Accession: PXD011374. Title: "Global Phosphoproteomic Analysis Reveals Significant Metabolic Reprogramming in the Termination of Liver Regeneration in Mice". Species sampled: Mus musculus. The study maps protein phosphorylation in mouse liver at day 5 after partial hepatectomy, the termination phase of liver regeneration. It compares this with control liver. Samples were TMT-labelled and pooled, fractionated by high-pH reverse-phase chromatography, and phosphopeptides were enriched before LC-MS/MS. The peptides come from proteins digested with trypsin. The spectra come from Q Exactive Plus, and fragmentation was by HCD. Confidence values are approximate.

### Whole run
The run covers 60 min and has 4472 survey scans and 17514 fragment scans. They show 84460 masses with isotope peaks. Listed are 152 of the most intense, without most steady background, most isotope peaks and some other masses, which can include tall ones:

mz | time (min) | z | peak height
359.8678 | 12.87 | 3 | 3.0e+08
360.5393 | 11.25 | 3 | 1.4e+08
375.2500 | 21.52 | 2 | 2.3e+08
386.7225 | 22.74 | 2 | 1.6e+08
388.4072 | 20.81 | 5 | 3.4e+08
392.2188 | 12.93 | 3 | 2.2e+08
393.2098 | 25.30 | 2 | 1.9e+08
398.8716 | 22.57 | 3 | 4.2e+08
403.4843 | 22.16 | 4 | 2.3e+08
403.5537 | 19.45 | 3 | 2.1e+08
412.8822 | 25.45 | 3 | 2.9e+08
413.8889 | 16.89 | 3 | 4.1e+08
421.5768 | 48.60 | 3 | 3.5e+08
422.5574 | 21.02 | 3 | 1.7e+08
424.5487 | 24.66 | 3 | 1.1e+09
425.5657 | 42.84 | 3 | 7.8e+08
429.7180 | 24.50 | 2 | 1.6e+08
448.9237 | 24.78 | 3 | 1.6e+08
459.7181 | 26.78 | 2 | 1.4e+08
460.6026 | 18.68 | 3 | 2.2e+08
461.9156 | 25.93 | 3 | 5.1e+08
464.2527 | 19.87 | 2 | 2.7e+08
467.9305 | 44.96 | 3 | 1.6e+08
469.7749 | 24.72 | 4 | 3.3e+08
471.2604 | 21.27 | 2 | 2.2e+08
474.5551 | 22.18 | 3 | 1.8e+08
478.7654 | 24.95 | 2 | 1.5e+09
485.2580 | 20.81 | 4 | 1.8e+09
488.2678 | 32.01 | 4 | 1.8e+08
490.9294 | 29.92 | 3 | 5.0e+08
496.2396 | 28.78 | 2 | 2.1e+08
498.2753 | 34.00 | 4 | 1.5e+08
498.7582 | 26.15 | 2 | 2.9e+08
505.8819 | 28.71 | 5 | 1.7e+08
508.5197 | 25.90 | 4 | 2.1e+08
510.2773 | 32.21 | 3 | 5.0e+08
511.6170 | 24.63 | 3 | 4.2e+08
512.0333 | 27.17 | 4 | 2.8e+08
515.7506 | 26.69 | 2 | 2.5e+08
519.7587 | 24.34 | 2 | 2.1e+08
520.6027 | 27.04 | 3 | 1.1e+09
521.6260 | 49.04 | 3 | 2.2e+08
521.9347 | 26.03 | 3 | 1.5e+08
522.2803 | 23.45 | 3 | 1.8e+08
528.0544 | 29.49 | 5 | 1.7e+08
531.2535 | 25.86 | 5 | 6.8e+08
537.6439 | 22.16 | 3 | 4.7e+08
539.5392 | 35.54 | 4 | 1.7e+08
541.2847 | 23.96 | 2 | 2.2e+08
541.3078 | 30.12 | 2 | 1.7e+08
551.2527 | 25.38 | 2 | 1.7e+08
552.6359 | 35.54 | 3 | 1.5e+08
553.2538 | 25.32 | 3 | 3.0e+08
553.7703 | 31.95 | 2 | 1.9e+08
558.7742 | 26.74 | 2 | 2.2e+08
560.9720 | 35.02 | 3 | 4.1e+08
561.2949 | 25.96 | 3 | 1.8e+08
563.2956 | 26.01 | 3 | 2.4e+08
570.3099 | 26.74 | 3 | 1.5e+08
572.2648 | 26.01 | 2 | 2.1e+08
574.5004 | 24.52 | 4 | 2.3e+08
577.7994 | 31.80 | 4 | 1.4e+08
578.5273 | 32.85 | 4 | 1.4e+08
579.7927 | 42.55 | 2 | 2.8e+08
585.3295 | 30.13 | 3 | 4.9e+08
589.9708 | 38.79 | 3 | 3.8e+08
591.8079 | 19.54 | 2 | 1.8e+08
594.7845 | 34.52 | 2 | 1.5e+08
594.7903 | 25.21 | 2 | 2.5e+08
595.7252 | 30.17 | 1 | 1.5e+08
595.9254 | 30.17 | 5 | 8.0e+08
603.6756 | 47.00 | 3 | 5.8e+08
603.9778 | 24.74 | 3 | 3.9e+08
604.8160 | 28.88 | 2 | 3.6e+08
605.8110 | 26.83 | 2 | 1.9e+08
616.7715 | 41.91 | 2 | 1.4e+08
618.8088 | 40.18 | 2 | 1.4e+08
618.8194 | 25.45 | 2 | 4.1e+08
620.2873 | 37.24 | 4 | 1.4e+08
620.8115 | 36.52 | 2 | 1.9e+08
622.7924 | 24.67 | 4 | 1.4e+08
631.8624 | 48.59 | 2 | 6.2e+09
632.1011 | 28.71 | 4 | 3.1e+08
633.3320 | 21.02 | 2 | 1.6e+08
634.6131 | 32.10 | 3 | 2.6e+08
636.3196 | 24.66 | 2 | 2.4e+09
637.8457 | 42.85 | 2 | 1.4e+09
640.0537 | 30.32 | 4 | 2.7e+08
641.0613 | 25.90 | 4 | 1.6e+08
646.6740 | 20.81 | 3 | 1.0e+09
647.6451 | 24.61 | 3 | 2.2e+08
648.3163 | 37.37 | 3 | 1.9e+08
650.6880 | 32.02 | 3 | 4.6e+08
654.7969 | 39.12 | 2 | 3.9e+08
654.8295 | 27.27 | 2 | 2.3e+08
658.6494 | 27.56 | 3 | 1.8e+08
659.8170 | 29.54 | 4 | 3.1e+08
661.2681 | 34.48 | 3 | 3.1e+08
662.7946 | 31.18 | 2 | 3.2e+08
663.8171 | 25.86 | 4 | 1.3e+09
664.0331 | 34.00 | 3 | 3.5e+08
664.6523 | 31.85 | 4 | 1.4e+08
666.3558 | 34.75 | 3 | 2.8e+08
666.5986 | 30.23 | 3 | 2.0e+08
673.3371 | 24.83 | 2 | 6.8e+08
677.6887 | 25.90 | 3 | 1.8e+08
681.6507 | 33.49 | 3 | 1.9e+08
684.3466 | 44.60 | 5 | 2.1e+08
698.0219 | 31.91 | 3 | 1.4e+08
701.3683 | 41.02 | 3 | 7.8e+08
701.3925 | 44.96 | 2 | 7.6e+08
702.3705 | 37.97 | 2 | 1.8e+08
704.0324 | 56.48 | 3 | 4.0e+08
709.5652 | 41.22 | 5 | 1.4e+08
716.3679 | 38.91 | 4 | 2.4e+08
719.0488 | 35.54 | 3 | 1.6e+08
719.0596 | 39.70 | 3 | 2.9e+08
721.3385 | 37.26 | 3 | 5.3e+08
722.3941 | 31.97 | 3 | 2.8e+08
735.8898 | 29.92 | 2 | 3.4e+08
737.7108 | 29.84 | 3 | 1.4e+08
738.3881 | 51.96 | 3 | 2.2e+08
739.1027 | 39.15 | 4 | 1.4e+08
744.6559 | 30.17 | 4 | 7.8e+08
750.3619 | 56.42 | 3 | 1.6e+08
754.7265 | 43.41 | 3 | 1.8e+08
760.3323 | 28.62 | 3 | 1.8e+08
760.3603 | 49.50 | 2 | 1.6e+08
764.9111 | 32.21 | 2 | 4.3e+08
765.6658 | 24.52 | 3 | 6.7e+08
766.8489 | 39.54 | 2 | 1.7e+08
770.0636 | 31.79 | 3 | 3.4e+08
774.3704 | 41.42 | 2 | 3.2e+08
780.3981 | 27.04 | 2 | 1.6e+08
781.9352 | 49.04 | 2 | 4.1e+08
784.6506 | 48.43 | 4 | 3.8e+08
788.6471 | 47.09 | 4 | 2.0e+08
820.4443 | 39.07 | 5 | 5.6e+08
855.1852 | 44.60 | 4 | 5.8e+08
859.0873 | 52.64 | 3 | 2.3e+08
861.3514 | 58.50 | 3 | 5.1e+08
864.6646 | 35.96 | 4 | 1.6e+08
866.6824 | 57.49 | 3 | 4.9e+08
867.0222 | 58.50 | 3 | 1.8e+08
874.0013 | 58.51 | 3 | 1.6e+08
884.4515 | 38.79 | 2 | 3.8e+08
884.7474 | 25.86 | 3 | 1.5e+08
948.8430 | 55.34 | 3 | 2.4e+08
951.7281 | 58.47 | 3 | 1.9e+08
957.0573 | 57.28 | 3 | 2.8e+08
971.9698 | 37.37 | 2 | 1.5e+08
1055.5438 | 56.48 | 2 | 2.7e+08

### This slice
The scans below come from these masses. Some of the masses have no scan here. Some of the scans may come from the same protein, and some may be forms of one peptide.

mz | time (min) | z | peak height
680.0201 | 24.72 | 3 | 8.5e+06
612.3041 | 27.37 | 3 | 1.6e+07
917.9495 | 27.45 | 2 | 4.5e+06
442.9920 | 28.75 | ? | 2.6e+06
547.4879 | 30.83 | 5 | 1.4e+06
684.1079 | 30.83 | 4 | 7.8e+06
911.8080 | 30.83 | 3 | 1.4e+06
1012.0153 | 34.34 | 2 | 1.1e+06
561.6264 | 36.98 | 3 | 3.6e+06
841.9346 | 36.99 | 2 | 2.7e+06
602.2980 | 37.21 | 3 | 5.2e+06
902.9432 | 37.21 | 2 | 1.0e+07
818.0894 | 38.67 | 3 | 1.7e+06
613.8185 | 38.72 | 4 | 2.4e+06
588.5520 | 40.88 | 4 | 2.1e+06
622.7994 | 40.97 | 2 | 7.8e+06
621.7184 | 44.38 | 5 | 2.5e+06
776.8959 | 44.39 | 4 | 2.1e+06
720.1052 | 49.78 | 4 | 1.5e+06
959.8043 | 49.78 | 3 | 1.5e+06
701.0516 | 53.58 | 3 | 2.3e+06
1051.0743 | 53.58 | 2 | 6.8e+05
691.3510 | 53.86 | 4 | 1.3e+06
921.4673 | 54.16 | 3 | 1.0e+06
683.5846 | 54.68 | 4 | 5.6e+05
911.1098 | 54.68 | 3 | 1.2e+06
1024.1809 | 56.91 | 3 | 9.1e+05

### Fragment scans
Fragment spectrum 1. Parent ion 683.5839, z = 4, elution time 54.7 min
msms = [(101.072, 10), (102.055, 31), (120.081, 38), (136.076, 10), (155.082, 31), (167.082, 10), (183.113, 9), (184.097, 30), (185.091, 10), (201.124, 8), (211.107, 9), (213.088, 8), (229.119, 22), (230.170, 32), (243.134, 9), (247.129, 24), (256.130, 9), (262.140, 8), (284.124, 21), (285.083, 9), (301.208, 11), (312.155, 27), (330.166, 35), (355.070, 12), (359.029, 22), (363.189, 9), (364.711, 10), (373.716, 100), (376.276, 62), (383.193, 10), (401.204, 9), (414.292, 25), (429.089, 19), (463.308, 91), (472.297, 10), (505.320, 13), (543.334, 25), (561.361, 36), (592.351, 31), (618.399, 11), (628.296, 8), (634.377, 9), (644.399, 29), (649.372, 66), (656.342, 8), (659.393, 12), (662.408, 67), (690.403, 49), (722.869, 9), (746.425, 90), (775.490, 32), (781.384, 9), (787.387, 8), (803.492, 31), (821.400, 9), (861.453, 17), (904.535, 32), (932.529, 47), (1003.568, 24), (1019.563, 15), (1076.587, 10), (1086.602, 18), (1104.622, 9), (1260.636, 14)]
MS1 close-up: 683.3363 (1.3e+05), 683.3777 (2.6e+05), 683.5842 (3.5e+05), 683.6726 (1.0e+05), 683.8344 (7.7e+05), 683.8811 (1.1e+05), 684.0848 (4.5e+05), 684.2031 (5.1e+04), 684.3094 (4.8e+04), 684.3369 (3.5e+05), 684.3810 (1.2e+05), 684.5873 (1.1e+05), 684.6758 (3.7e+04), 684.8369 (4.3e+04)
Peaks accounted for: {"immonium Q": 101.072, "immonium E": 102.055, "immonium F": 120.081, "internal-PG": 155.082, "internal-PS-H2O": 167.082, "internal-SL-H2O": 183.113, "internal-PS": 185.091, "internal-SL": 201.124, "internal-DP": 213.088, "internal-LD": 229.119, "whole tag": 230.170, "internal-LE": 243.134, "internal-PGE": 284.124, "b1": 301.208, "y5-H2O²⁺": 364.711, "y5²⁺": 373.716, "y1": 376.276, "internal-LDPG": 383.193, "b2": 414.292, "y2": 463.308, "b3": 561.361, "y3": 592.351, "internal-PSQSLD": 628.296, "b4-H2O": 644.399, "y4": 649.372, "b4": 662.408, "y5": 746.425, "b5": 775.490, "y6": 861.453, "b6": 904.535, "b7": 1019.563, "b8": 1076.587, "b10-H3PO4": 1260.636}
Assignment: (tmt)-ALFTLEDGDS(ph)PSQSLDPGESK(tmt)
Match confidence: 0.85
Alternative assignments: (tmt)-ALFTLEDGDSPS(ph)QSLDPGESK(tmt) 0.05

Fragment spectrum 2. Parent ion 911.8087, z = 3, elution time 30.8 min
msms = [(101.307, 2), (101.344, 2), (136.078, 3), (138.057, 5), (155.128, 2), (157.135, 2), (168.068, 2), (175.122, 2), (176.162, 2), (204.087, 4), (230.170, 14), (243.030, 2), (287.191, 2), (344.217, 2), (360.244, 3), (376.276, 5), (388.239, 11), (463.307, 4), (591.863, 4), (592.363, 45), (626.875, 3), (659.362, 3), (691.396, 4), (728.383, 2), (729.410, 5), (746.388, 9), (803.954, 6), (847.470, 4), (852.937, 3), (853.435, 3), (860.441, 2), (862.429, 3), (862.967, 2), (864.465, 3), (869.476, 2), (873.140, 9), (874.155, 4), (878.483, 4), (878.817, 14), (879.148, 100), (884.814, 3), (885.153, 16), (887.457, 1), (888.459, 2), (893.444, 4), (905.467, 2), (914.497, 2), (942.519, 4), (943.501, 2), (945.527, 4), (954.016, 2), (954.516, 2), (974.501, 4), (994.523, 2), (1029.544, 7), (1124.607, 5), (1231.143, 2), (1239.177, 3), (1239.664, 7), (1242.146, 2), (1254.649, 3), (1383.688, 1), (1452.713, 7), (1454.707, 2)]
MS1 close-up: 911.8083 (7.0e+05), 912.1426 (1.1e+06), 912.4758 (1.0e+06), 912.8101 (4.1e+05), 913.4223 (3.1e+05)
Peaks accounted for: {"whole tag": 230.170, "b1": 287.191, "a2": 360.244, "y1": 376.276, "b2": 388.239, "y2": 463.307, "y6²⁺": 592.363, "y7-H3PO4²⁺": 626.875, "b5": 659.362, "y8-H3PO4²⁺": 691.396, "b6-H2O": 728.383, "y4": 729.410, "b6": 746.388, "y10-H3PO4²⁺": 803.954, "y11-H3PO4²⁺": 847.470, "y10²⁺": 852.937, "y10²⁺ iso1": 853.435, "parent-H3PO4³⁺": 879.148, "y11-H2O²⁺": 887.457, "b8": 942.519, "y13-H3PO4²⁺": 945.527, "b15-H3PO4²⁺": 954.016, "b15-H3PO4²⁺ iso1": 954.516, "y13²⁺": 994.523, "b9": 1029.544, "y17-H3PO4²⁺": 1124.607, "b11": 1254.649, "b12": 1383.688, "b13-H3PO4": 1452.713}
Assignment: (tmt)-GTPSSSPVSPQES(ph)PK(tmt)HESK(tmt)
Match confidence: 0.99
Alternative assignments: none found

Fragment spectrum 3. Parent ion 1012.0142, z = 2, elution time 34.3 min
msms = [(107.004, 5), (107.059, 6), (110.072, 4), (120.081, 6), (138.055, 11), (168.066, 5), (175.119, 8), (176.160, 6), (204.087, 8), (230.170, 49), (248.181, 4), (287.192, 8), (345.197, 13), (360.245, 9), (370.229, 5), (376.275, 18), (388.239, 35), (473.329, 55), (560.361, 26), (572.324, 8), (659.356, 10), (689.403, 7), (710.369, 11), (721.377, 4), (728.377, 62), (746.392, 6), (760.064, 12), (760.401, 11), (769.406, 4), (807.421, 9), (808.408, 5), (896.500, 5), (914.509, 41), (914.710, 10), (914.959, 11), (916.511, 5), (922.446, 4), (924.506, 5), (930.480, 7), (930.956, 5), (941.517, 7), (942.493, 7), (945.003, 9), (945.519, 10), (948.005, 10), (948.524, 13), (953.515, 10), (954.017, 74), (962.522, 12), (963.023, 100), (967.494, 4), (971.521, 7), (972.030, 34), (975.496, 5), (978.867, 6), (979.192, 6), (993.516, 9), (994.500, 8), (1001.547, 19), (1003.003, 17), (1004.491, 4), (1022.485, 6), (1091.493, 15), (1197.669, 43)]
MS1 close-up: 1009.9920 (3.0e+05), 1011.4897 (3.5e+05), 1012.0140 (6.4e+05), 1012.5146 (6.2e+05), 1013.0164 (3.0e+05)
Compared with scan 2, the neutral mass is about 710.39 Da lighter. Shared peaks include scan 2's b1, b2, b5 and y1.
Peaks accounted for: {"whole tag": 230.170, "b1": 287.192, "a2": 360.245, "b2-H2O": 370.229, "y1": 376.275, "b2": 388.239, "y2": 473.329, "y3": 560.361, "b4": 572.324, "b5": 659.356, "y4": 689.403, "b6-H3PO4": 728.377, "y13-H3PO4²⁺": 769.406, "y6-H2O": 896.500, "y6": 914.509, "b8-H3PO4": 924.506, "parent-H3PO4²⁺": 963.023, "y7": 1001.547, "parent-H2O²⁺": 1003.003, "b8": 1022.485, "b9-H2O": 1091.493, "y9": 1197.669}
Assignment: (tmt)-GTPSSS(ph)PVSPQESPK(tmt)
Match confidence: 0.98
Alternative assignments: none found

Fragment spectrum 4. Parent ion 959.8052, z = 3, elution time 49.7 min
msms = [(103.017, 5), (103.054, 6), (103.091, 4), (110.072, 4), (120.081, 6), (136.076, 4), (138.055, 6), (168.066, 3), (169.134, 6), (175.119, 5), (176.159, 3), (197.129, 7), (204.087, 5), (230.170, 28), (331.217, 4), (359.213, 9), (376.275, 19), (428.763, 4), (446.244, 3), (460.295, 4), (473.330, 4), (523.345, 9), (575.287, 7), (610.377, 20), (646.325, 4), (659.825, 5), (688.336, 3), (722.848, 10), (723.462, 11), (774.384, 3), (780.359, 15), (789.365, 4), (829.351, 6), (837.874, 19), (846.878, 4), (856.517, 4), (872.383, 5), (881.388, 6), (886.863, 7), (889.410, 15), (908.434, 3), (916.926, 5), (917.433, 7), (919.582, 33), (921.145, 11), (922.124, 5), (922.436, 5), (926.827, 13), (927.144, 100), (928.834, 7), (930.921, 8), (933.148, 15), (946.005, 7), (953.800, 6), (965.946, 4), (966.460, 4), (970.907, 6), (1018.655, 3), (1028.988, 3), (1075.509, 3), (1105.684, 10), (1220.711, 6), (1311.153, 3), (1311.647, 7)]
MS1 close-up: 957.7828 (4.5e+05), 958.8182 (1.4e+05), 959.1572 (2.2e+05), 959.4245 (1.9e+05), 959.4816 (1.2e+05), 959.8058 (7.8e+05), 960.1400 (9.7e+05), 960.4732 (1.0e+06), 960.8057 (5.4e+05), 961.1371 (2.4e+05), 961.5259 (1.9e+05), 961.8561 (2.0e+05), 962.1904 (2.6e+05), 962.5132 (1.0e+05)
Peaks accounted for: {"immonium F": 120.081, "internal-VP-CO": 169.134, "internal-VP": 197.129, "whole tag": 230.170, "a1": 331.217, "b1": 359.213, "y1": 376.275, "b2": 446.244, "y6²⁺": 460.295, "y2": 523.345, "b3": 575.287, "y3": 610.377, "b4": 646.325, "b10²⁺": 659.825, "b11²⁺": 688.336, "b12-H3PO4²⁺": 722.848, "y4": 723.462, "b5": 774.384, "b13-H3PO4²⁺": 780.359, "b13²⁺": 829.351, "b14-H3PO4²⁺": 837.874, "b6-NH3": 872.383, "b15-H3PO4²⁺": 881.388, "b14²⁺": 886.863, "b6": 889.410, "y6": 919.582, "parent-H3PO4³⁺": 927.144, "b16-H3PO4²⁺": 930.921, "y16-H3PO4²⁺": 946.005, "parent-H2O³⁺": 953.800, "b16-H2O²⁺": 970.907, "y7": 1018.655, "b18-H3PO4²⁺": 1028.988, "b8": 1075.509, "y8": 1105.684, "y9": 1220.711}
Assignment: (tmt)-ESEAQDSVSRGS(ph)DDSVPVISFK(tmt)
Match confidence: 0.95
Alternative assignments: none found

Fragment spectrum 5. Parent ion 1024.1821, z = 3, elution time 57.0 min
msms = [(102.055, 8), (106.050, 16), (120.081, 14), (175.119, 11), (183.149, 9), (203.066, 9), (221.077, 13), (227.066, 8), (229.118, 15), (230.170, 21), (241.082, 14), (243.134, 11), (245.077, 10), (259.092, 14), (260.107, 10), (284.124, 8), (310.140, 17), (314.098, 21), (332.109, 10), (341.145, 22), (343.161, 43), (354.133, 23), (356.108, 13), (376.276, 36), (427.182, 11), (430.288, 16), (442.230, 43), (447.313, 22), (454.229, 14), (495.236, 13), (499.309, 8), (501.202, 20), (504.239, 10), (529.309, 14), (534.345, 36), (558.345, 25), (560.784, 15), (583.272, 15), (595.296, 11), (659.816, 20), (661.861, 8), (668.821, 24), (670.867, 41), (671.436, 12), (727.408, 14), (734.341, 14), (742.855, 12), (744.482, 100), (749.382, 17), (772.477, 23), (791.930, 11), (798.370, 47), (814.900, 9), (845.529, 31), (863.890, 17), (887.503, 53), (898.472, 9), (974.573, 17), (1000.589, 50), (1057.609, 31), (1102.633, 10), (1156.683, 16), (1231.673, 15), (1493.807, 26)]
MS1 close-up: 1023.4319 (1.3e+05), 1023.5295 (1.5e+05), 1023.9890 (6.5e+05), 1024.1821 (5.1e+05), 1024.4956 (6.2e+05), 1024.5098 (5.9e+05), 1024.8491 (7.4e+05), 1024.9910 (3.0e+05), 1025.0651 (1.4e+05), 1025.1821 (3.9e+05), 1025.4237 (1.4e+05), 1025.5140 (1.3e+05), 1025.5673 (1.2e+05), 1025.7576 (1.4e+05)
Peaks accounted for: {"immonium E": 102.055, "whole tag": 230.170, "y1": 376.276, "y2-NH3": 430.288, "y2": 447.313, "b7-H2O²⁺": 495.236, "b3-H3PO4": 499.309, "b7²⁺": 504.239, "y3": 534.345, "b8²⁺": 560.784, "b9-H2O²⁺": 595.296, "b10-H2O²⁺": 659.816, "b10²⁺": 668.821, "b11²⁺": 734.341, "y5": 744.482, "b12-H3PO4²⁺": 749.382, "b12²⁺": 798.370, "b13-H3PO4²⁺": 814.900, "y6": 845.529, "b13²⁺": 863.890, "y7": 974.573, "y8": 1102.633, "y9": 1231.673}
Assignment: (tmt)-S(ph)SISHSVLSEMQMIEQETPLSAK(tmt)
Match confidence: 0.45
Alternative assignments: (tmt)-SSIS(ph)HSVLSEMQMIEQETPLSAK(tmt) 0.20; (tmt)-SS(ph)ISHSVLSEMQMIEQETPLSAK(tmt) 0.20; (tmt)-SSISHS(ph)VLSEMQMIEQETPLSAK(tmt) 0.15

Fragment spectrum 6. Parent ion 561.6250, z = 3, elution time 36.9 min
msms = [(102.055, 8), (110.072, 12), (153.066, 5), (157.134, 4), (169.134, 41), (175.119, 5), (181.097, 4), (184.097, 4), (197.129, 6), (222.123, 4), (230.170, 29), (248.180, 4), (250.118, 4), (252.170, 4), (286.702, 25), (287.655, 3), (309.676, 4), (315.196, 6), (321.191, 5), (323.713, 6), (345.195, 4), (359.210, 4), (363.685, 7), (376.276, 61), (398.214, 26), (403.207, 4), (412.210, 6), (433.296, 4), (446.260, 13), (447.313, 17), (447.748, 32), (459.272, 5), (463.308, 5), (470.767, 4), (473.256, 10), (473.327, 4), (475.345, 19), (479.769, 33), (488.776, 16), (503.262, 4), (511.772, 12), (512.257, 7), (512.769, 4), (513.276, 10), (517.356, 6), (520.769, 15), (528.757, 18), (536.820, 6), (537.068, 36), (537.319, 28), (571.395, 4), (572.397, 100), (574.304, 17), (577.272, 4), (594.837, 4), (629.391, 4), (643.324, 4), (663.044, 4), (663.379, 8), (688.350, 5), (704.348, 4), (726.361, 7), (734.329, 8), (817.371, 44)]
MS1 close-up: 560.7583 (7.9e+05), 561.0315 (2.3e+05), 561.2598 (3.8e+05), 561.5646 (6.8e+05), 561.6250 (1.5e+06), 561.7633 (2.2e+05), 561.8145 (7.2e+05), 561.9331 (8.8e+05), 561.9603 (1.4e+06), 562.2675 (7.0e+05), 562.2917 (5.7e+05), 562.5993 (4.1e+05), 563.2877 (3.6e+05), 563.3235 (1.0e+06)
Peaks accounted for: {"whole tag": 230.170, "y3²⁺": 286.702, "b1": 345.195, "y1": 376.276, "b2": 473.256, "y2": 475.345, "y3": 572.397, "b3": 574.304, "b4": 734.329, "b5-H3PO4": 817.371}
Assignment: (tmt)-DQTC(cam)T(ph)PVPVK(tmt)
Match confidence: 0.99
Alternative assignments: none found

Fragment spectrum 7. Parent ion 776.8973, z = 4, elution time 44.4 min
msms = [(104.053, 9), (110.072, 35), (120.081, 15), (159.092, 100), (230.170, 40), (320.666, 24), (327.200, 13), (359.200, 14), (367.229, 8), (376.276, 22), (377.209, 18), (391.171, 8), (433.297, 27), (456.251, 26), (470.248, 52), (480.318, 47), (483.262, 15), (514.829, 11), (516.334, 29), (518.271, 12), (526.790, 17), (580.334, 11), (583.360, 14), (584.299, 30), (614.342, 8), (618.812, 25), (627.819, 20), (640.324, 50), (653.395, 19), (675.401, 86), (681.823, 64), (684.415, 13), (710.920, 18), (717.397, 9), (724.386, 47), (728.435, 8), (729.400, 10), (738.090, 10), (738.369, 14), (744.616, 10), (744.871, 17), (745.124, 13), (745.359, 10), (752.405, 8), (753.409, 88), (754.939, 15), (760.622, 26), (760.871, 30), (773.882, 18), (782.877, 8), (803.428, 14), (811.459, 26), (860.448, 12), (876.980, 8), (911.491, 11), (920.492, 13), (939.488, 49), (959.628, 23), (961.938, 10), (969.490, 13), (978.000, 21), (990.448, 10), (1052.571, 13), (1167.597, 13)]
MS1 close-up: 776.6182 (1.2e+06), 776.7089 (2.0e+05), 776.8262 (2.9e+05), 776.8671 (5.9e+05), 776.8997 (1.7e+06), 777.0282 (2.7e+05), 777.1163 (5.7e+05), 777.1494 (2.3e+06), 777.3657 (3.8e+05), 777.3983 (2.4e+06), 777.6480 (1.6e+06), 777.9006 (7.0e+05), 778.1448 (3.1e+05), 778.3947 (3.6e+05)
Peaks accounted for: {"immonium M": 104.053, "immonium H": 110.072, "immonium W": 159.092, "whole tag": 230.170, "b4²⁺": 320.666, "b1": 367.229, "y1": 376.276, "b5²⁺": 377.209, "b6²⁺": 470.248, "y4²⁺": 480.318, "y8³⁺": 483.262, "y5-H3PO4²⁺": 514.829, "b7²⁺": 526.790, "y6-H3PO4²⁺": 583.360, "b8²⁺": 584.299, "b9-H2O²⁺": 618.812, "b9²⁺": 627.819, "b4": 640.324, "y8-H3PO4²⁺": 675.401, "y9-H3PO4²⁺": 710.920, "y8²⁺": 724.386, "parent-H3PO4⁴⁺": 752.405, "b5": 753.409, "y10²⁺": 803.428, "y11-H3PO4²⁺": 811.459, "y11²⁺": 860.448, "y12-H3PO4²⁺": 876.980, "a6": 911.491, "y13-H3PO4²⁺": 920.492, "b6": 939.488, "y4": 959.628, "y13²⁺": 969.490, "y14-H3PO4²⁺": 978.000, "b7": 1052.571, "b8": 1167.597}
Assignment: (tmt)-HGTDLWIDSMNSAPSHS(ph)PEK(tmt)K(tmt)
Match confidence: 0.90
Alternative assignments: none found

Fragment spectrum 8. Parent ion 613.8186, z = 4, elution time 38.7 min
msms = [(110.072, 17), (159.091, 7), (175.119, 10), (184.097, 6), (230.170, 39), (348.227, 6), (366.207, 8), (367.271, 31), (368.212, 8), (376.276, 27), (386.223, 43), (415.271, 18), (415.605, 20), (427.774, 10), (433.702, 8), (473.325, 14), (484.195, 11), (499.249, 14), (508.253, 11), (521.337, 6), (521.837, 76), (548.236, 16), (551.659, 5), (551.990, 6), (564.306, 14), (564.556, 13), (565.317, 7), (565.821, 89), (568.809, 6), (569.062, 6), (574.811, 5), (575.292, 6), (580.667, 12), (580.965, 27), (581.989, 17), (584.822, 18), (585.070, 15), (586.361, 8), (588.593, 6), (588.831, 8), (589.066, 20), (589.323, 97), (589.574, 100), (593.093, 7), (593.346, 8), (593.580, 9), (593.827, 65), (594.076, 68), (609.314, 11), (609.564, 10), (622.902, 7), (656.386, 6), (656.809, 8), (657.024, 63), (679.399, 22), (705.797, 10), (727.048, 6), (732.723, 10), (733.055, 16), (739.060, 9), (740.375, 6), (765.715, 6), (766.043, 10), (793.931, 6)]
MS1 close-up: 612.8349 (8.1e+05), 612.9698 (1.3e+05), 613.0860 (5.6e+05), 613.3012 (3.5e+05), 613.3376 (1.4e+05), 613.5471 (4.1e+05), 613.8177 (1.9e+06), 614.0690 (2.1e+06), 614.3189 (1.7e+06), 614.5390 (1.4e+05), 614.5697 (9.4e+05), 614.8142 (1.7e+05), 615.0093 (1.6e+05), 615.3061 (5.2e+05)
Peaks accounted for: {"immonium W": 159.091, "whole tag": 230.170, "y5³⁺": 348.227, "y2²⁺": 367.271, "y1": 376.276, "b2-H3PO4": 386.223, "b5²⁺": 433.702, "b2": 484.195, "b7-H3PO4²⁺": 499.249, "y5²⁺": 521.837, "b7²⁺": 548.236, "y6²⁺": 586.361, "parent-H3PO4⁴⁺": 589.323, "parent-H3PO4⁴⁺ iso1": 589.574, "parent-H2O⁴⁺": 609.314, "parent-NH3⁴⁺": 609.564, "b9-H3PO4²⁺": 656.809, "y12³⁺": 657.024, "y7²⁺": 679.399, "b9²⁺": 705.797, "y9²⁺": 793.931}
Assignment: (tmt)-SS(ph)PERNDWEPPDK(tmt)K(tmt)
Match confidence: 0.80
Alternative assignments: (tmt)-S(ph)SPERNDWEPPDK(tmt)K(tmt) 0.15

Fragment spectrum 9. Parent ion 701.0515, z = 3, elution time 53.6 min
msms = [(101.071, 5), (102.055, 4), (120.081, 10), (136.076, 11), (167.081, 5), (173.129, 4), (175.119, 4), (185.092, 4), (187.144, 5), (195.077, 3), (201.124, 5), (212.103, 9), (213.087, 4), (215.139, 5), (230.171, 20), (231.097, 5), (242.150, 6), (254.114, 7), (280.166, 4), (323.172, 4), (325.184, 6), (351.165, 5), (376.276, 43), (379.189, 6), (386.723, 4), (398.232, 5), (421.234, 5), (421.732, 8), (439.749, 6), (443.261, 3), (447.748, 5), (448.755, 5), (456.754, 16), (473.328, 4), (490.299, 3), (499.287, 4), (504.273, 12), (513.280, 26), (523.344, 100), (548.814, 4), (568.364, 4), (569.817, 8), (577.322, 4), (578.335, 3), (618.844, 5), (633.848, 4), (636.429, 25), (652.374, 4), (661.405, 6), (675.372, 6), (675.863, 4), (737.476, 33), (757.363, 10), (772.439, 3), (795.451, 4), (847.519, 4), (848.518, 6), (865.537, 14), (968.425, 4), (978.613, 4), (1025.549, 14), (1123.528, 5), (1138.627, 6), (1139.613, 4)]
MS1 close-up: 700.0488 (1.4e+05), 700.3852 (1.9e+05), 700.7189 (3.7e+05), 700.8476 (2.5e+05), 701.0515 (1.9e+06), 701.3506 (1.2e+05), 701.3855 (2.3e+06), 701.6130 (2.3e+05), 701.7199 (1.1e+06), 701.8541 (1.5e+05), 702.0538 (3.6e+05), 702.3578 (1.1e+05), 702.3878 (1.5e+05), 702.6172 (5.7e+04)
Peaks accounted for: {"immonium Q": 101.071, "immonium E": 102.055, "immonium F": 120.081, "b2-H2O": 167.081, "b2": 185.092, "internal-TI-CO": 187.144, "internal-TE-H2O": 213.087, "internal-TI": 215.139, "whole tag": 230.171, "internal-TE": 231.097, "internal-IQ": 242.150, "b3-H3PO4": 254.114, "b4-H3PO4": 351.165, "y1": 376.276, "b6-H3PO4²⁺": 398.232, "b7-H3PO4²⁺": 448.755, "b8-H3PO4²⁺": 513.280, "y2": 523.344, "b9-H3PO4²⁺": 569.817, "b10-H3PO4²⁺": 633.848, "y3": 636.429, "y4": 737.476, "internal-PSK(tmt)TE": 772.439, "b6-H3PO4": 795.451, "y5-H2O": 847.519, "y5": 865.537, "y6": 978.613, "b8-H3PO4": 1025.549, "b8": 1123.528, "b9-H3PO4": 1138.627}
Assignment: (ac)-AAS(ph)PSK(tmt)TEIQTIFK(tmt)
Match confidence: 0.95
Alternative assignments: none found

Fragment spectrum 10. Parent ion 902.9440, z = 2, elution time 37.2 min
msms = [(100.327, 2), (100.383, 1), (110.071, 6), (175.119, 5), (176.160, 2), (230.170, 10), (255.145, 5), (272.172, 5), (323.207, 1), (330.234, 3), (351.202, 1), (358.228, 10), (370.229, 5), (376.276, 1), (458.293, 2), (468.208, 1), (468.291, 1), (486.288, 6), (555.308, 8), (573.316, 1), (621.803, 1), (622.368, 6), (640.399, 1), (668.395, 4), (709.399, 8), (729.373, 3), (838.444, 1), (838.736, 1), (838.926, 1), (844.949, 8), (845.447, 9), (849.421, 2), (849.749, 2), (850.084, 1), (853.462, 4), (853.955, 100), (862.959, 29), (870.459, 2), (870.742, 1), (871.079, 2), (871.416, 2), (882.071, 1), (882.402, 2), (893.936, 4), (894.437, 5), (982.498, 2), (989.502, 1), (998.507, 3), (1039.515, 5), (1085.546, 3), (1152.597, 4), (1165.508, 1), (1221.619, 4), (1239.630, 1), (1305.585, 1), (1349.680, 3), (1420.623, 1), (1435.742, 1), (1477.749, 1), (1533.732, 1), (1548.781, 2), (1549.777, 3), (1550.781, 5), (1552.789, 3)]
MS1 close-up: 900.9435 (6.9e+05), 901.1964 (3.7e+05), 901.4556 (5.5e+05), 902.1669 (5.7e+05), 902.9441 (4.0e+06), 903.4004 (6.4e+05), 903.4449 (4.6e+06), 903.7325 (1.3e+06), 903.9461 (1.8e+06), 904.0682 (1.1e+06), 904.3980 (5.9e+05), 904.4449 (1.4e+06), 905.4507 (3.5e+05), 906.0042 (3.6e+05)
Peaks accounted for: {"y1": 175.119, "whole tag": 230.170, "y2-NH3": 255.145, "y2": 272.172, "a1": 330.234, "internal-PGPV": 351.202, "b1": 358.228, "a2": 458.293, "y4": 468.291, "b2": 486.288, "b3-H3PO4": 555.308, "y6": 622.368, "b4-H3PO4": 668.395, "y7": 709.399, "y8": 838.444, "parent-H3PO4²⁺": 853.955, "parent-H2O²⁺": 893.936, "parent-NH3²⁺": 894.437, "y10": 982.498, "b8-H3PO4": 998.507, "y11": 1039.515, "b9-H3PO4": 1085.546, "y12": 1152.597, "b9-H2O": 1165.508, "y13-H3PO4": 1221.619, "b11-H3PO4": 1239.630, "y14-H3PO4": 1349.680, "b13-H3PO4": 1435.742, "b13": 1533.732}
Assignment: (tmt)-QQS(ph)LGGSESPGPVPR
Match confidence: 0.99
Alternative assignments: none found

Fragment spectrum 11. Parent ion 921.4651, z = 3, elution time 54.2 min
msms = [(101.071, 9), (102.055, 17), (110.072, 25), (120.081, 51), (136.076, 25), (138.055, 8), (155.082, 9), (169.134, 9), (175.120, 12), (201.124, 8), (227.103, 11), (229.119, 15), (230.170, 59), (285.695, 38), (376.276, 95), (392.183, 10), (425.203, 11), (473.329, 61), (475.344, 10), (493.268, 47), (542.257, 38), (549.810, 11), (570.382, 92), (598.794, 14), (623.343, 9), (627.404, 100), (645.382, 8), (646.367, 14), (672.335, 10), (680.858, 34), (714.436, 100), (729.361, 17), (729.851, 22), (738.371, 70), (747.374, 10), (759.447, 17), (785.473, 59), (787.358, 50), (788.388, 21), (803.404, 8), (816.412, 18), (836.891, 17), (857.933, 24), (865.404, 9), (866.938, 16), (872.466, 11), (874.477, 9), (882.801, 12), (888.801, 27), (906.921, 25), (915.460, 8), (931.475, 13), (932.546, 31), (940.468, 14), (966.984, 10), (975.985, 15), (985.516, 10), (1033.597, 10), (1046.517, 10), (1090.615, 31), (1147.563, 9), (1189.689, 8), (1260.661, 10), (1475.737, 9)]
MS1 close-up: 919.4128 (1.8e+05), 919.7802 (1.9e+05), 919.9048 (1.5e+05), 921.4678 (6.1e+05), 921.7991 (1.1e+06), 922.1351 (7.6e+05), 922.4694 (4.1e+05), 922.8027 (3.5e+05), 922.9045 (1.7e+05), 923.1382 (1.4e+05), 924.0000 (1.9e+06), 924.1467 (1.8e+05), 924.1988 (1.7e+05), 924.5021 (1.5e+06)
Peaks accounted for: {"immonium Q": 101.071, "immonium F": 120.081, "internal-GP": 155.082, "internal-LD-CO": 201.124, "internal-LD": 229.119, "whole tag": 230.170, "y3²⁺": 285.695, "y1": 376.276, "y2": 473.329, "b7-H3PO4²⁺": 493.268, "b7²⁺": 542.257, "b8-H3PO4²⁺": 549.810, "y3": 570.382, "b8²⁺": 598.794, "b9-H3PO4²⁺": 623.343, "y4": 627.404, "b9²⁺": 672.335, "b10-H3PO4²⁺": 680.858, "y5": 714.436, "b10²⁺": 729.851, "b11-H3PO4²⁺": 738.371, "y6": 785.473, "b11²⁺": 787.358, "b13-H3PO4²⁺": 816.412, "b12²⁺": 836.891, "b13²⁺": 865.404, "b14-H3PO4²⁺": 866.938, "parent-H3PO4³⁺": 888.801, "b14-H2O²⁺": 906.921, "parent-H2O³⁺": 915.460, "y7": 932.546, "b15-H3PO4²⁺": 940.468, "b16-H3PO4²⁺": 975.985, "y8": 1033.597, "y9": 1090.615, "y10": 1189.689, "b11-H3PO4": 1475.737}
Assignment: (tmt)-S(ph)SRSQLDLFDDVGTFASGPPK(tmt)
Match confidence: 0.55
Alternative assignments: (tmt)-SS(ph)RSQLDLFDDVGTFASGPPK(tmt) 0.25; (tmt)-SSRS(ph)QLDLFDDVGTFASGPPK(tmt) 0.20

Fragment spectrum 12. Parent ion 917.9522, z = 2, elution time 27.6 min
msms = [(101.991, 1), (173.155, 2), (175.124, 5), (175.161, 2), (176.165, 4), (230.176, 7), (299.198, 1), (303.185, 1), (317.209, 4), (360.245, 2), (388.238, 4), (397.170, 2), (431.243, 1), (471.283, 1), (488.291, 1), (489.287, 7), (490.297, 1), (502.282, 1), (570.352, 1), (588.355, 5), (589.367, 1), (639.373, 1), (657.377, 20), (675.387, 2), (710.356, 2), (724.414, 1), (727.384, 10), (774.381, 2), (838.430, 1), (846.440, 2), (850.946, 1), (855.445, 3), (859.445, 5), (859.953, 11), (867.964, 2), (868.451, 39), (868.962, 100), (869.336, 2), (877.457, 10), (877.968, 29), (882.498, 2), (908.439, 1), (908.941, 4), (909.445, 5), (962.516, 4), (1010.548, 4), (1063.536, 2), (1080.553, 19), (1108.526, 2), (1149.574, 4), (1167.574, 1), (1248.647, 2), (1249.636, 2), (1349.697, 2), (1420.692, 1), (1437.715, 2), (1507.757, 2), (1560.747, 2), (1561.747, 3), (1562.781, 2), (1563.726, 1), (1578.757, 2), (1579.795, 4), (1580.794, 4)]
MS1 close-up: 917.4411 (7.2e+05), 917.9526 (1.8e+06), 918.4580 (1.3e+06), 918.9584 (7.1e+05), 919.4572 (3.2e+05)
Peaks accounted for: {"a2": 360.245, "b2": 388.238, "b3": 489.287, "b4": 588.355, "b5-H3PO4": 657.377, "y6-NH3": 710.356, "y6": 727.384, "y7": 855.445, "parent-H3PO4²⁺": 868.962, "parent-H2O²⁺": 908.941, "parent-NH3²⁺": 909.445, "b8-H3PO4": 1010.548, "y9-NH3": 1063.536, "y9": 1080.553, "b8": 1108.526, "y10-H3PO4": 1149.574, "y11-H3PO4": 1248.647, "y12-H3PO4": 1349.697}
Assignment: (tmt)-SATVS(ph)PQQPQAQQR
Match confidence: 0.99
Alternative assignments: none found

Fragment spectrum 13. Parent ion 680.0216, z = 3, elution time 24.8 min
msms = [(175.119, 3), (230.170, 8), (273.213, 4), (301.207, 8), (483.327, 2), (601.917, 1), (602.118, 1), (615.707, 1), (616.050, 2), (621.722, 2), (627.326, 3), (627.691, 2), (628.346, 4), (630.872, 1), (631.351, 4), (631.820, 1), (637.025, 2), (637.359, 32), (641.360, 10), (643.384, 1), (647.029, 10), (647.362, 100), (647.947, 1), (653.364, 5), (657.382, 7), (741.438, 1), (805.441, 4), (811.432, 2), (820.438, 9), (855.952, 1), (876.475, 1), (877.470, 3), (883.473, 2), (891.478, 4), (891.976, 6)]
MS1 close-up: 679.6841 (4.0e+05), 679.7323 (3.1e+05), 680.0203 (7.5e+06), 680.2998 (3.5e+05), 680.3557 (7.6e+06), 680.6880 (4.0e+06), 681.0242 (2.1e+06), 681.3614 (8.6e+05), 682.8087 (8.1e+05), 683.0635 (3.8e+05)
Peaks accounted for: {"y1": 175.119, "whole tag": 230.170, "a1": 273.213, "b1": 301.207, "y6-H3PO4": 627.326, "parent-H3PO4³⁺": 647.362, "b9²⁺": 657.382, "y14-H3PO4²⁺": 820.438}
Assignment: (tmt)-APQGTQGSK(tmt)PAQSS(ph)R
Match confidence: 0.45
Alternative assignments: (tmt)-APQGTQGSK(tmt)PAQS(ph)SR 0.45

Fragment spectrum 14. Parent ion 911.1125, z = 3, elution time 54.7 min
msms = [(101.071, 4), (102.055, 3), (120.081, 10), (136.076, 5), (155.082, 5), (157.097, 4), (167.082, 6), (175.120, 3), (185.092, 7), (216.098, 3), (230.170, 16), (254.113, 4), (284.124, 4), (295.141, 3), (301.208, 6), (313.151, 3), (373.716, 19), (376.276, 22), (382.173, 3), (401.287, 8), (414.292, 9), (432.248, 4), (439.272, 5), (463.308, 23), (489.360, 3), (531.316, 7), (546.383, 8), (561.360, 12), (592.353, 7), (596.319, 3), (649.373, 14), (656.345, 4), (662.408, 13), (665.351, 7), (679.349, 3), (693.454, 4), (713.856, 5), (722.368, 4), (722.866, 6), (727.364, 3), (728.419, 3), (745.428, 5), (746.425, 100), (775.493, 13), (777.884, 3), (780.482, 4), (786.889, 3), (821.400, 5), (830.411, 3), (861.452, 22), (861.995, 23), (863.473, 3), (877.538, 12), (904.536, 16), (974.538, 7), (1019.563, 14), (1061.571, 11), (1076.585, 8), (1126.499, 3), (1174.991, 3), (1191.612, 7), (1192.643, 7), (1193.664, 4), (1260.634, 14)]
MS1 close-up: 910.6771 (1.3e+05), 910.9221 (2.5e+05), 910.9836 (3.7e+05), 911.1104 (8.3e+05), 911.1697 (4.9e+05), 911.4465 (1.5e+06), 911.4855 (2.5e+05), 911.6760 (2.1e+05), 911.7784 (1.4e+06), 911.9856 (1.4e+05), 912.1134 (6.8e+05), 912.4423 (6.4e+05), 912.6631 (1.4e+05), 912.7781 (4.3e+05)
The same neutral mass as scan 1, at another charge and at about the same time. Recurring here: that scan's b8, y1, y2, y3, y4, y5, y5²⁺ and y6.
Peaks accounted for: {"immonium Q": 101.071, "immonium E": 102.055, "immonium F": 120.081, "internal-PG": 155.082, "internal-PS-CO": 157.097, "internal-PS-H2O": 167.082, "internal-PS": 185.092, "internal-SQ": 216.098, "whole tag": 230.170, "internal-PGE": 284.124, "internal-PSQ-H2O": 295.141, "b1": 301.208, "internal-PSQ": 313.151, "y5²⁺": 373.716, "y1": 376.276, "b2": 414.292, "y2": 463.308, "b3": 561.360, "y3": 592.353, "y4": 649.373, "b4": 662.408, "y5-H2O": 728.419, "y5": 746.425, "b5": 775.493, "y6": 861.452, "b6": 904.536, "y7": 974.538, "b7": 1019.563, "y8": 1061.571, "b8": 1076.585, "b9": 1191.612, "b10-H3PO4": 1260.634}
Assignment: (tmt)-ALFTLEDGDS(ph)PSQSLDPGESK(tmt)
Match confidence: 0.95
Alternative assignments: none found

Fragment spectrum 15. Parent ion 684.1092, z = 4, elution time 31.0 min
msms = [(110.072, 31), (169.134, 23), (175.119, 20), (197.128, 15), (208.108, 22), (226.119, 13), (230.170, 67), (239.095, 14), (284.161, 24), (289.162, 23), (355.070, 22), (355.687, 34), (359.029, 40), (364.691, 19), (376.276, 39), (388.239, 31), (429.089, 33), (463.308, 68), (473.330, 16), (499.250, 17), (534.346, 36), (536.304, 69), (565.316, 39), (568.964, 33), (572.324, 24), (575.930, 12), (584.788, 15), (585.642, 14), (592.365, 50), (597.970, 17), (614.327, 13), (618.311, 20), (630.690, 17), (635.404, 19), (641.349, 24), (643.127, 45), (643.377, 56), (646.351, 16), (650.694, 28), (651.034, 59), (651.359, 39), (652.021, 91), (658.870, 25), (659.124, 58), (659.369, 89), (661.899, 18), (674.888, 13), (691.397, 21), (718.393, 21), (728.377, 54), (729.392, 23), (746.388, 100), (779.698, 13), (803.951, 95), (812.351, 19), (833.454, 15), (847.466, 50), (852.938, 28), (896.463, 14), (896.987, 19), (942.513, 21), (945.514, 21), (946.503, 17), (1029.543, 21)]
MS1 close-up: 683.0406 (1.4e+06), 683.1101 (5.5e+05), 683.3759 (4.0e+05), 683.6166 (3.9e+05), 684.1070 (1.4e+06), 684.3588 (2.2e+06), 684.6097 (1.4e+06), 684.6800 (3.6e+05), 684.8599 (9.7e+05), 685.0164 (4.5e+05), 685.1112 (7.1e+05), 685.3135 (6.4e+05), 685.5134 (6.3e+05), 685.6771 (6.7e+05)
The same neutral mass as scan 2, at another charge and at about the same time. Shared peaks include that scan's b2, b6, b8, b9, y1, y2, y6²⁺ and y10²⁺.
Peaks accounted for: {"immonium H": 110.072, "internal-PV-CO": 169.134, "internal-PV": 197.128, "internal-PQ": 226.119, "whole tag": 230.170, "internal-SPV": 284.161, "y1": 376.276, "b2": 388.239, "y2": 463.308, "y10³⁺": 568.964, "b4": 572.324, "y6²⁺": 592.365, "y11³⁺": 597.970, "b5-H2O": 641.349, "y8-H3PO4²⁺": 691.397, "a6": 718.393, "b6-H2O": 728.377, "b6": 746.388, "y10-H3PO4²⁺": 803.951, "y11-H3PO4²⁺": 847.466, "y10²⁺": 852.938, "y11²⁺": 896.463, "b8": 942.513, "b9": 1029.543}
Assignment: (tmt)-GTPSSSPVSPQES(ph)PK(tmt)HESK(tmt)
Match confidence: 0.99
Alternative assignments: none found

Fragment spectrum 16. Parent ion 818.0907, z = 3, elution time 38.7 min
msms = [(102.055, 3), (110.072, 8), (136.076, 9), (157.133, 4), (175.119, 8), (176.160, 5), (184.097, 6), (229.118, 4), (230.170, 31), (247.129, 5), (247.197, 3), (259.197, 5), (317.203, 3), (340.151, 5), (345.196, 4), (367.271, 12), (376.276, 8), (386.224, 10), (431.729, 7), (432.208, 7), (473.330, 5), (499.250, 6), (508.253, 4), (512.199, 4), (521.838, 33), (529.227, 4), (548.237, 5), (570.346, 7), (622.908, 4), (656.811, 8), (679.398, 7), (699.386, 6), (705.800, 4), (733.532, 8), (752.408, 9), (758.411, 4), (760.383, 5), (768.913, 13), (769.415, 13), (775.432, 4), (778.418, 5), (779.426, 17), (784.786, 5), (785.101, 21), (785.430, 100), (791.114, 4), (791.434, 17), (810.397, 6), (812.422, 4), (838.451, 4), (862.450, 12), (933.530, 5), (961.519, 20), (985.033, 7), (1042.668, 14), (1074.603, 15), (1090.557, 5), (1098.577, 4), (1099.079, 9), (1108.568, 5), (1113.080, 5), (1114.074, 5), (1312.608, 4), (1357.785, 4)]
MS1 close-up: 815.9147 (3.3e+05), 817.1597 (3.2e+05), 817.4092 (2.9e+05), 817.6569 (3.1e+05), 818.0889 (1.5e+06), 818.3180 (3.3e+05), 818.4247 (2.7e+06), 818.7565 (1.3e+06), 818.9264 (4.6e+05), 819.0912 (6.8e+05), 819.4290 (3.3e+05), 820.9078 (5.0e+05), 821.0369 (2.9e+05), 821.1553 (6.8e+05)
Peaks accounted for: {"immonium E": 102.055, "whole tag": 230.170, "b1": 317.203, "y2²⁺": 367.271, "y1": 376.276, "b2-H3PO4": 386.224, "b7-H3PO4²⁺": 499.250, "y5²⁺": 521.838, "b7²⁺": 548.237, "internal-PDK(tmt)": 570.346, "b9-H3PO4²⁺": 656.811, "y7²⁺": 679.398, "b9²⁺": 705.800, "y2": 733.532, "parent-H3PO4³⁺": 785.430, "y12²⁺": 985.033, "y5": 1042.668, "b9-H3PO4": 1312.608, "y7": 1357.785}
Assignment: (tmt)-SS(ph)PERNDWEPPDK(tmt)K(tmt)
Match confidence: 0.90
Alternative assignments: none found

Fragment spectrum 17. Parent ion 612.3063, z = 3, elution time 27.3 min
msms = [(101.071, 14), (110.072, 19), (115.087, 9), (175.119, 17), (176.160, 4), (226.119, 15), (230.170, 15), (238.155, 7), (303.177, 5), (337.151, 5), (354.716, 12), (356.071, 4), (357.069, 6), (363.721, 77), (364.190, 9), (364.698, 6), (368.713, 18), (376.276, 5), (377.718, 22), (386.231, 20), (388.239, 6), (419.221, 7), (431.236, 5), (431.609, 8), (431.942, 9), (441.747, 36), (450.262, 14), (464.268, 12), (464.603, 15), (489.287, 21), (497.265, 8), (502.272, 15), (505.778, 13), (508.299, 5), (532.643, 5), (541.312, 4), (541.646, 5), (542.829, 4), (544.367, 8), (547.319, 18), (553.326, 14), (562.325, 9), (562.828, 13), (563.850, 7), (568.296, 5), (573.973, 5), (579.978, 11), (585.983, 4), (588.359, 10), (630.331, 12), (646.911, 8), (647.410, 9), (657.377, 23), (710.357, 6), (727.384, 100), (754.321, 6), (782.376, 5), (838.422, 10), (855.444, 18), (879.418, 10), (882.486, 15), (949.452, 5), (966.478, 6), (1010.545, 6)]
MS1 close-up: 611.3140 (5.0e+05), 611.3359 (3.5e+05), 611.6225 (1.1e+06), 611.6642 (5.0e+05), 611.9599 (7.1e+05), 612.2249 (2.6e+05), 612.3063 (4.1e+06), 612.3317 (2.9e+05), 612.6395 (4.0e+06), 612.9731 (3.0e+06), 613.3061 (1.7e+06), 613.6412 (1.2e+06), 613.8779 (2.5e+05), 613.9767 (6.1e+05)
Same neutral mass as scan 12, at another charge and at about the same time. The peaks in common include scan 12's b2, b3, b4, y6 and y7.
Peaks accounted for: {"immonium Q": 101.071, "y1": 175.119, "whole tag": 230.170, "y2": 303.177, "b2": 388.239, "y3": 431.236, "b3": 489.287, "y4": 502.272, "b4": 588.359, "y5": 630.331, "b5-H3PO4": 657.377, "y6-NH3": 710.357, "y6": 727.384, "y7-NH3": 838.422, "y7": 855.444, "b7-H3PO4": 882.486, "y8-NH3": 966.478, "b8-H3PO4": 1010.545}
Assignment: (tmt)-SATVS(ph)PQQPQAQQR
Match confidence: 0.99
Alternative assignments: none found

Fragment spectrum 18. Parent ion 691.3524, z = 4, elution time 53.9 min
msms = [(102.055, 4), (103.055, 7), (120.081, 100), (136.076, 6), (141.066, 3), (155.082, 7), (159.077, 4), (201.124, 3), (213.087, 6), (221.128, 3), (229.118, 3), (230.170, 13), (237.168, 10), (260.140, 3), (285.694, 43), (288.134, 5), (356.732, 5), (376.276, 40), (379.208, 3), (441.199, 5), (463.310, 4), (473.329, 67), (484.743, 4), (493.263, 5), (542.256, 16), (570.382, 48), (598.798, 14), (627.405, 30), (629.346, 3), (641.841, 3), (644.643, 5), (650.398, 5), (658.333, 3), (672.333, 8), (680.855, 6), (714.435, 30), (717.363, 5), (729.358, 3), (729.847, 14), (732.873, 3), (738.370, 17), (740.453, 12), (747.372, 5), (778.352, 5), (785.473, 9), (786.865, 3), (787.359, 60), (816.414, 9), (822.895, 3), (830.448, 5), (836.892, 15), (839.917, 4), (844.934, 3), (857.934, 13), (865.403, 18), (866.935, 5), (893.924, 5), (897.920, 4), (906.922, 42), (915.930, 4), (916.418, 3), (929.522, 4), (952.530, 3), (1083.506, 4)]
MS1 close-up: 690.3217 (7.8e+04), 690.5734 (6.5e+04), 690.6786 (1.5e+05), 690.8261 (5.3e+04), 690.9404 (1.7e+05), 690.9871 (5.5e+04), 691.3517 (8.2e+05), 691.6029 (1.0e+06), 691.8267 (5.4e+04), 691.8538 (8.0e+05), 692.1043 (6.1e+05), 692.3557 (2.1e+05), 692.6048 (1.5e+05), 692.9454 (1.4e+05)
Peaks accounted for: {"immonium F": 120.081, "internal-GT-H2O": 141.066, "internal-GP": 155.082, "internal-GT": 159.077, "internal-LD-CO": 201.124, "internal-LD": 229.118, "whole tag": 230.170, "y2²⁺": 237.168, "y3²⁺": 285.694, "y1": 376.276, "b5-H3PO4²⁺": 379.208, "y2": 473.329, "b6²⁺": 484.743, "b7-H3PO4²⁺": 493.263, "b7²⁺": 542.256, "y3": 570.382, "b8²⁺": 598.798, "y4": 627.405, "b9²⁺": 672.333, "b10-H3PO4²⁺": 680.855, "y5": 714.435, "b10²⁺": 729.847, "b11-H3PO4²⁺": 738.370, "b11-H2O²⁺": 778.352, "y6": 785.473, "b11²⁺": 787.359, "b13-H3PO4²⁺": 816.414, "b12²⁺": 836.892, "b13²⁺": 865.403, "b14-H3PO4²⁺": 866.935, "b14-H2O²⁺": 906.922, "b14²⁺": 915.930, "b7": 1083.506}
Assignment: (tmt)-SSRS(ph)QLDLFDDVGTFASGPPK(tmt)
Match confidence: 0.40
Alternative assignments: (tmt)-SS(ph)RSQLDLFDDVGTFASGPPK(tmt) 0.40; (tmt)-S(ph)SRSQLDLFDDVGTFASGPPK(tmt) 0.20

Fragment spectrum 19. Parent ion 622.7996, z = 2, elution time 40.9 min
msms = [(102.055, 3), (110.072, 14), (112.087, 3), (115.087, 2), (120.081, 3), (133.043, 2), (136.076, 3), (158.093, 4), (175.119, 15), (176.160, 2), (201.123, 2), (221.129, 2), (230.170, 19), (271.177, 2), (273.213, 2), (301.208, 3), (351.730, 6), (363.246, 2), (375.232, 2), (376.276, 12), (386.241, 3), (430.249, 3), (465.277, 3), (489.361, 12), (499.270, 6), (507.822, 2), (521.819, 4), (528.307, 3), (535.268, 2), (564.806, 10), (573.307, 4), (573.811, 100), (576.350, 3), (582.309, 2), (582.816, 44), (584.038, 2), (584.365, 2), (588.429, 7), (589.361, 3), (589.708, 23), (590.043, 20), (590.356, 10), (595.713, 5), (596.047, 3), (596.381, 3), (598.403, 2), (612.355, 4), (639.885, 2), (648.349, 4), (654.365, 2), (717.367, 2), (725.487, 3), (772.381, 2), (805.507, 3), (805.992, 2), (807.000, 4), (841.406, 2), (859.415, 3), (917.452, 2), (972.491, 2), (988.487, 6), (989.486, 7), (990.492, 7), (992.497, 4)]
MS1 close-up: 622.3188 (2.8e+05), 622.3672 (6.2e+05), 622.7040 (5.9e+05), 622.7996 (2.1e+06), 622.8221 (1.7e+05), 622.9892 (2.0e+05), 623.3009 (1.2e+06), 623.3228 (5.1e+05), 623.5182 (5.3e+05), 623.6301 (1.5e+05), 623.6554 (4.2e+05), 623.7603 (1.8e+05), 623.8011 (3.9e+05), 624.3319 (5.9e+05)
Peaks accounted for: {"immonium E": 102.055, "immonium R-NH3": 112.087, "immonium C(cam)": 133.043, "y1-NH3": 158.093, "y1": 175.119, "whole tag": 230.170, "y2-NH3": 271.177, "a1": 273.213, "b1": 301.208, "y3": 375.232, "b2": 430.249, "b3-H3PO4": 499.270, "y4": 535.268, "parent-H3PO4²⁺": 573.811, "b4-H3PO4": 612.355, "y5": 648.349, "y6-H3PO4": 717.367, "b5-H3PO4": 772.381, "b6-H3PO4": 859.415, "b7-H3PO4": 972.491}
Assignment: (tmt)-AES(ph)IC(cam)SLR
Match confidence: 0.99
Alternative assignments: none found

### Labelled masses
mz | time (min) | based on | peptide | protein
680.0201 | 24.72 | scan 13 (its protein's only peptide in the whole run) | (tmt)-APQGTQGSK(tmt)PAQSS(ph)R (site uncertain) | Uncharacterized protein C1orf198 homolog (Q8C3W1) (rests on one peptide)
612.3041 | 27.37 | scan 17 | (tmt)-SATVS(ph)PQQPQAQQR | Sorbs1
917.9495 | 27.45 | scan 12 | (tmt)-SATVS(ph)PQQPQAQQR | Sorbs1
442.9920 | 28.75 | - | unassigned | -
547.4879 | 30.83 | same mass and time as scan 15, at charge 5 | (tmt)-GTPSSSPVSPQES(ph)PK(tmt)HESK(tmt) | Sorbs1
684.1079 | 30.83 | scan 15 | (tmt)-GTPSSSPVSPQES(ph)PK(tmt)HESK(tmt) | Sorbs1
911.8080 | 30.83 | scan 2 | (tmt)-GTPSSSPVSPQES(ph)PK(tmt)HESK(tmt) | Sorbs1
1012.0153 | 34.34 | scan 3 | (tmt)-GTPSSS(ph)PVSPQESPK(tmt) | Sorbs1
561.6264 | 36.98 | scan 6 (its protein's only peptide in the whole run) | (tmt)-DQTC(cam)T(ph)PVPVK(tmt) | Dpys (rests on one peptide)
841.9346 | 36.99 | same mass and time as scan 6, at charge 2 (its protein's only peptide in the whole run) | (tmt)-DQTC(cam)T(ph)PVPVK(tmt) | Dpys (rests on one peptide)
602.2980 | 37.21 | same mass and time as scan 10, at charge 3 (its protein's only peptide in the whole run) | (tmt)-QQS(ph)LGGSESPGPVPR | Fhip1b (rests on one peptide)
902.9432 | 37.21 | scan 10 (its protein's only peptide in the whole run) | (tmt)-QQS(ph)LGGSESPGPVPR | Fhip1b (rests on one peptide)
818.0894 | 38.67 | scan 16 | (tmt)-SS(ph)PERNDWEPPDK(tmt)K(tmt) | a variant or close relative of Sorbs1
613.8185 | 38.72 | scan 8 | (tmt)-SS(ph)PERNDWEPPDK(tmt)K(tmt) (site uncertain) | a variant or close relative of Sorbs1
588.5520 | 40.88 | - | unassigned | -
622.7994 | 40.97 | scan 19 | (tmt)-AES(ph)IC(cam)SLR | Rps6kc1
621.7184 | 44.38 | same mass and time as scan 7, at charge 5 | (tmt)-HGTDLWIDSMNSAPSHS(ph)PEK(tmt)K(tmt) | Arfgap2
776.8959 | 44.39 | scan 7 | (tmt)-HGTDLWIDSMNSAPSHS(ph)PEK(tmt)K(tmt) | Arfgap2
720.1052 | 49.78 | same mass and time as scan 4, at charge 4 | (tmt)-ESEAQDSVSRGS(ph)DDSVPVISFK(tmt) | Rps6kc1
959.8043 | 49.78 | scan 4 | (tmt)-ESEAQDSVSRGS(ph)DDSVPVISFK(tmt) | Rps6kc1
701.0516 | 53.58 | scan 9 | (ac)-AAS(ph)PSK(tmt)TEIQTIFK(tmt) | Arfgap2
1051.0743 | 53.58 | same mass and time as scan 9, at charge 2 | (ac)-AAS(ph)PSK(tmt)TEIQTIFK(tmt) | Arfgap2
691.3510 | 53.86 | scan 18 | (tmt)-SSRS(ph)QLDLFDDVGTFASGPPK(tmt) (site uncertain) | Arfgap2
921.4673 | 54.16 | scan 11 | (tmt)-S(ph)SRSQLDLFDDVGTFASGPPK(tmt) (site uncertain) | Arfgap2
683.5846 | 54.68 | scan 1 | (tmt)-ALFTLEDGDS(ph)PSQSLDPGESK(tmt) (site uncertain) | Rps6kc1
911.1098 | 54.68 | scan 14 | (tmt)-ALFTLEDGDS(ph)PSQSLDPGESK(tmt) | Rps6kc1
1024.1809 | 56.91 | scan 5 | (tmt)-S(ph)SISHSVLSEMQMIEQETPLSAK(tmt) (site uncertain) | Arfgap2

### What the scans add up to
- Scans 1, 4, 14 and 19: 3 peptides of Ribosomal protein S6 kinase delta-1 (Rps6kc1, Q8BLK9). These scans cover residues 299-306, 625-645 and 647-668 of its 1056 residues.
- Scans 2, 3, 8, 12, 15, 16 and 17: 4 peptides of Sorbin and SH3 domain-containing protein 1 (Sorbs1, Q62417) or of its close relatives.
- Scans 5, 7, 9, 11 and 18: 4 peptides of ADP-ribosylation factor GTPase-activating protein 2 (Arfgap2, Q99K28). These scans cover residues 2-15, 129-149 and 313-356 of its 520 residues.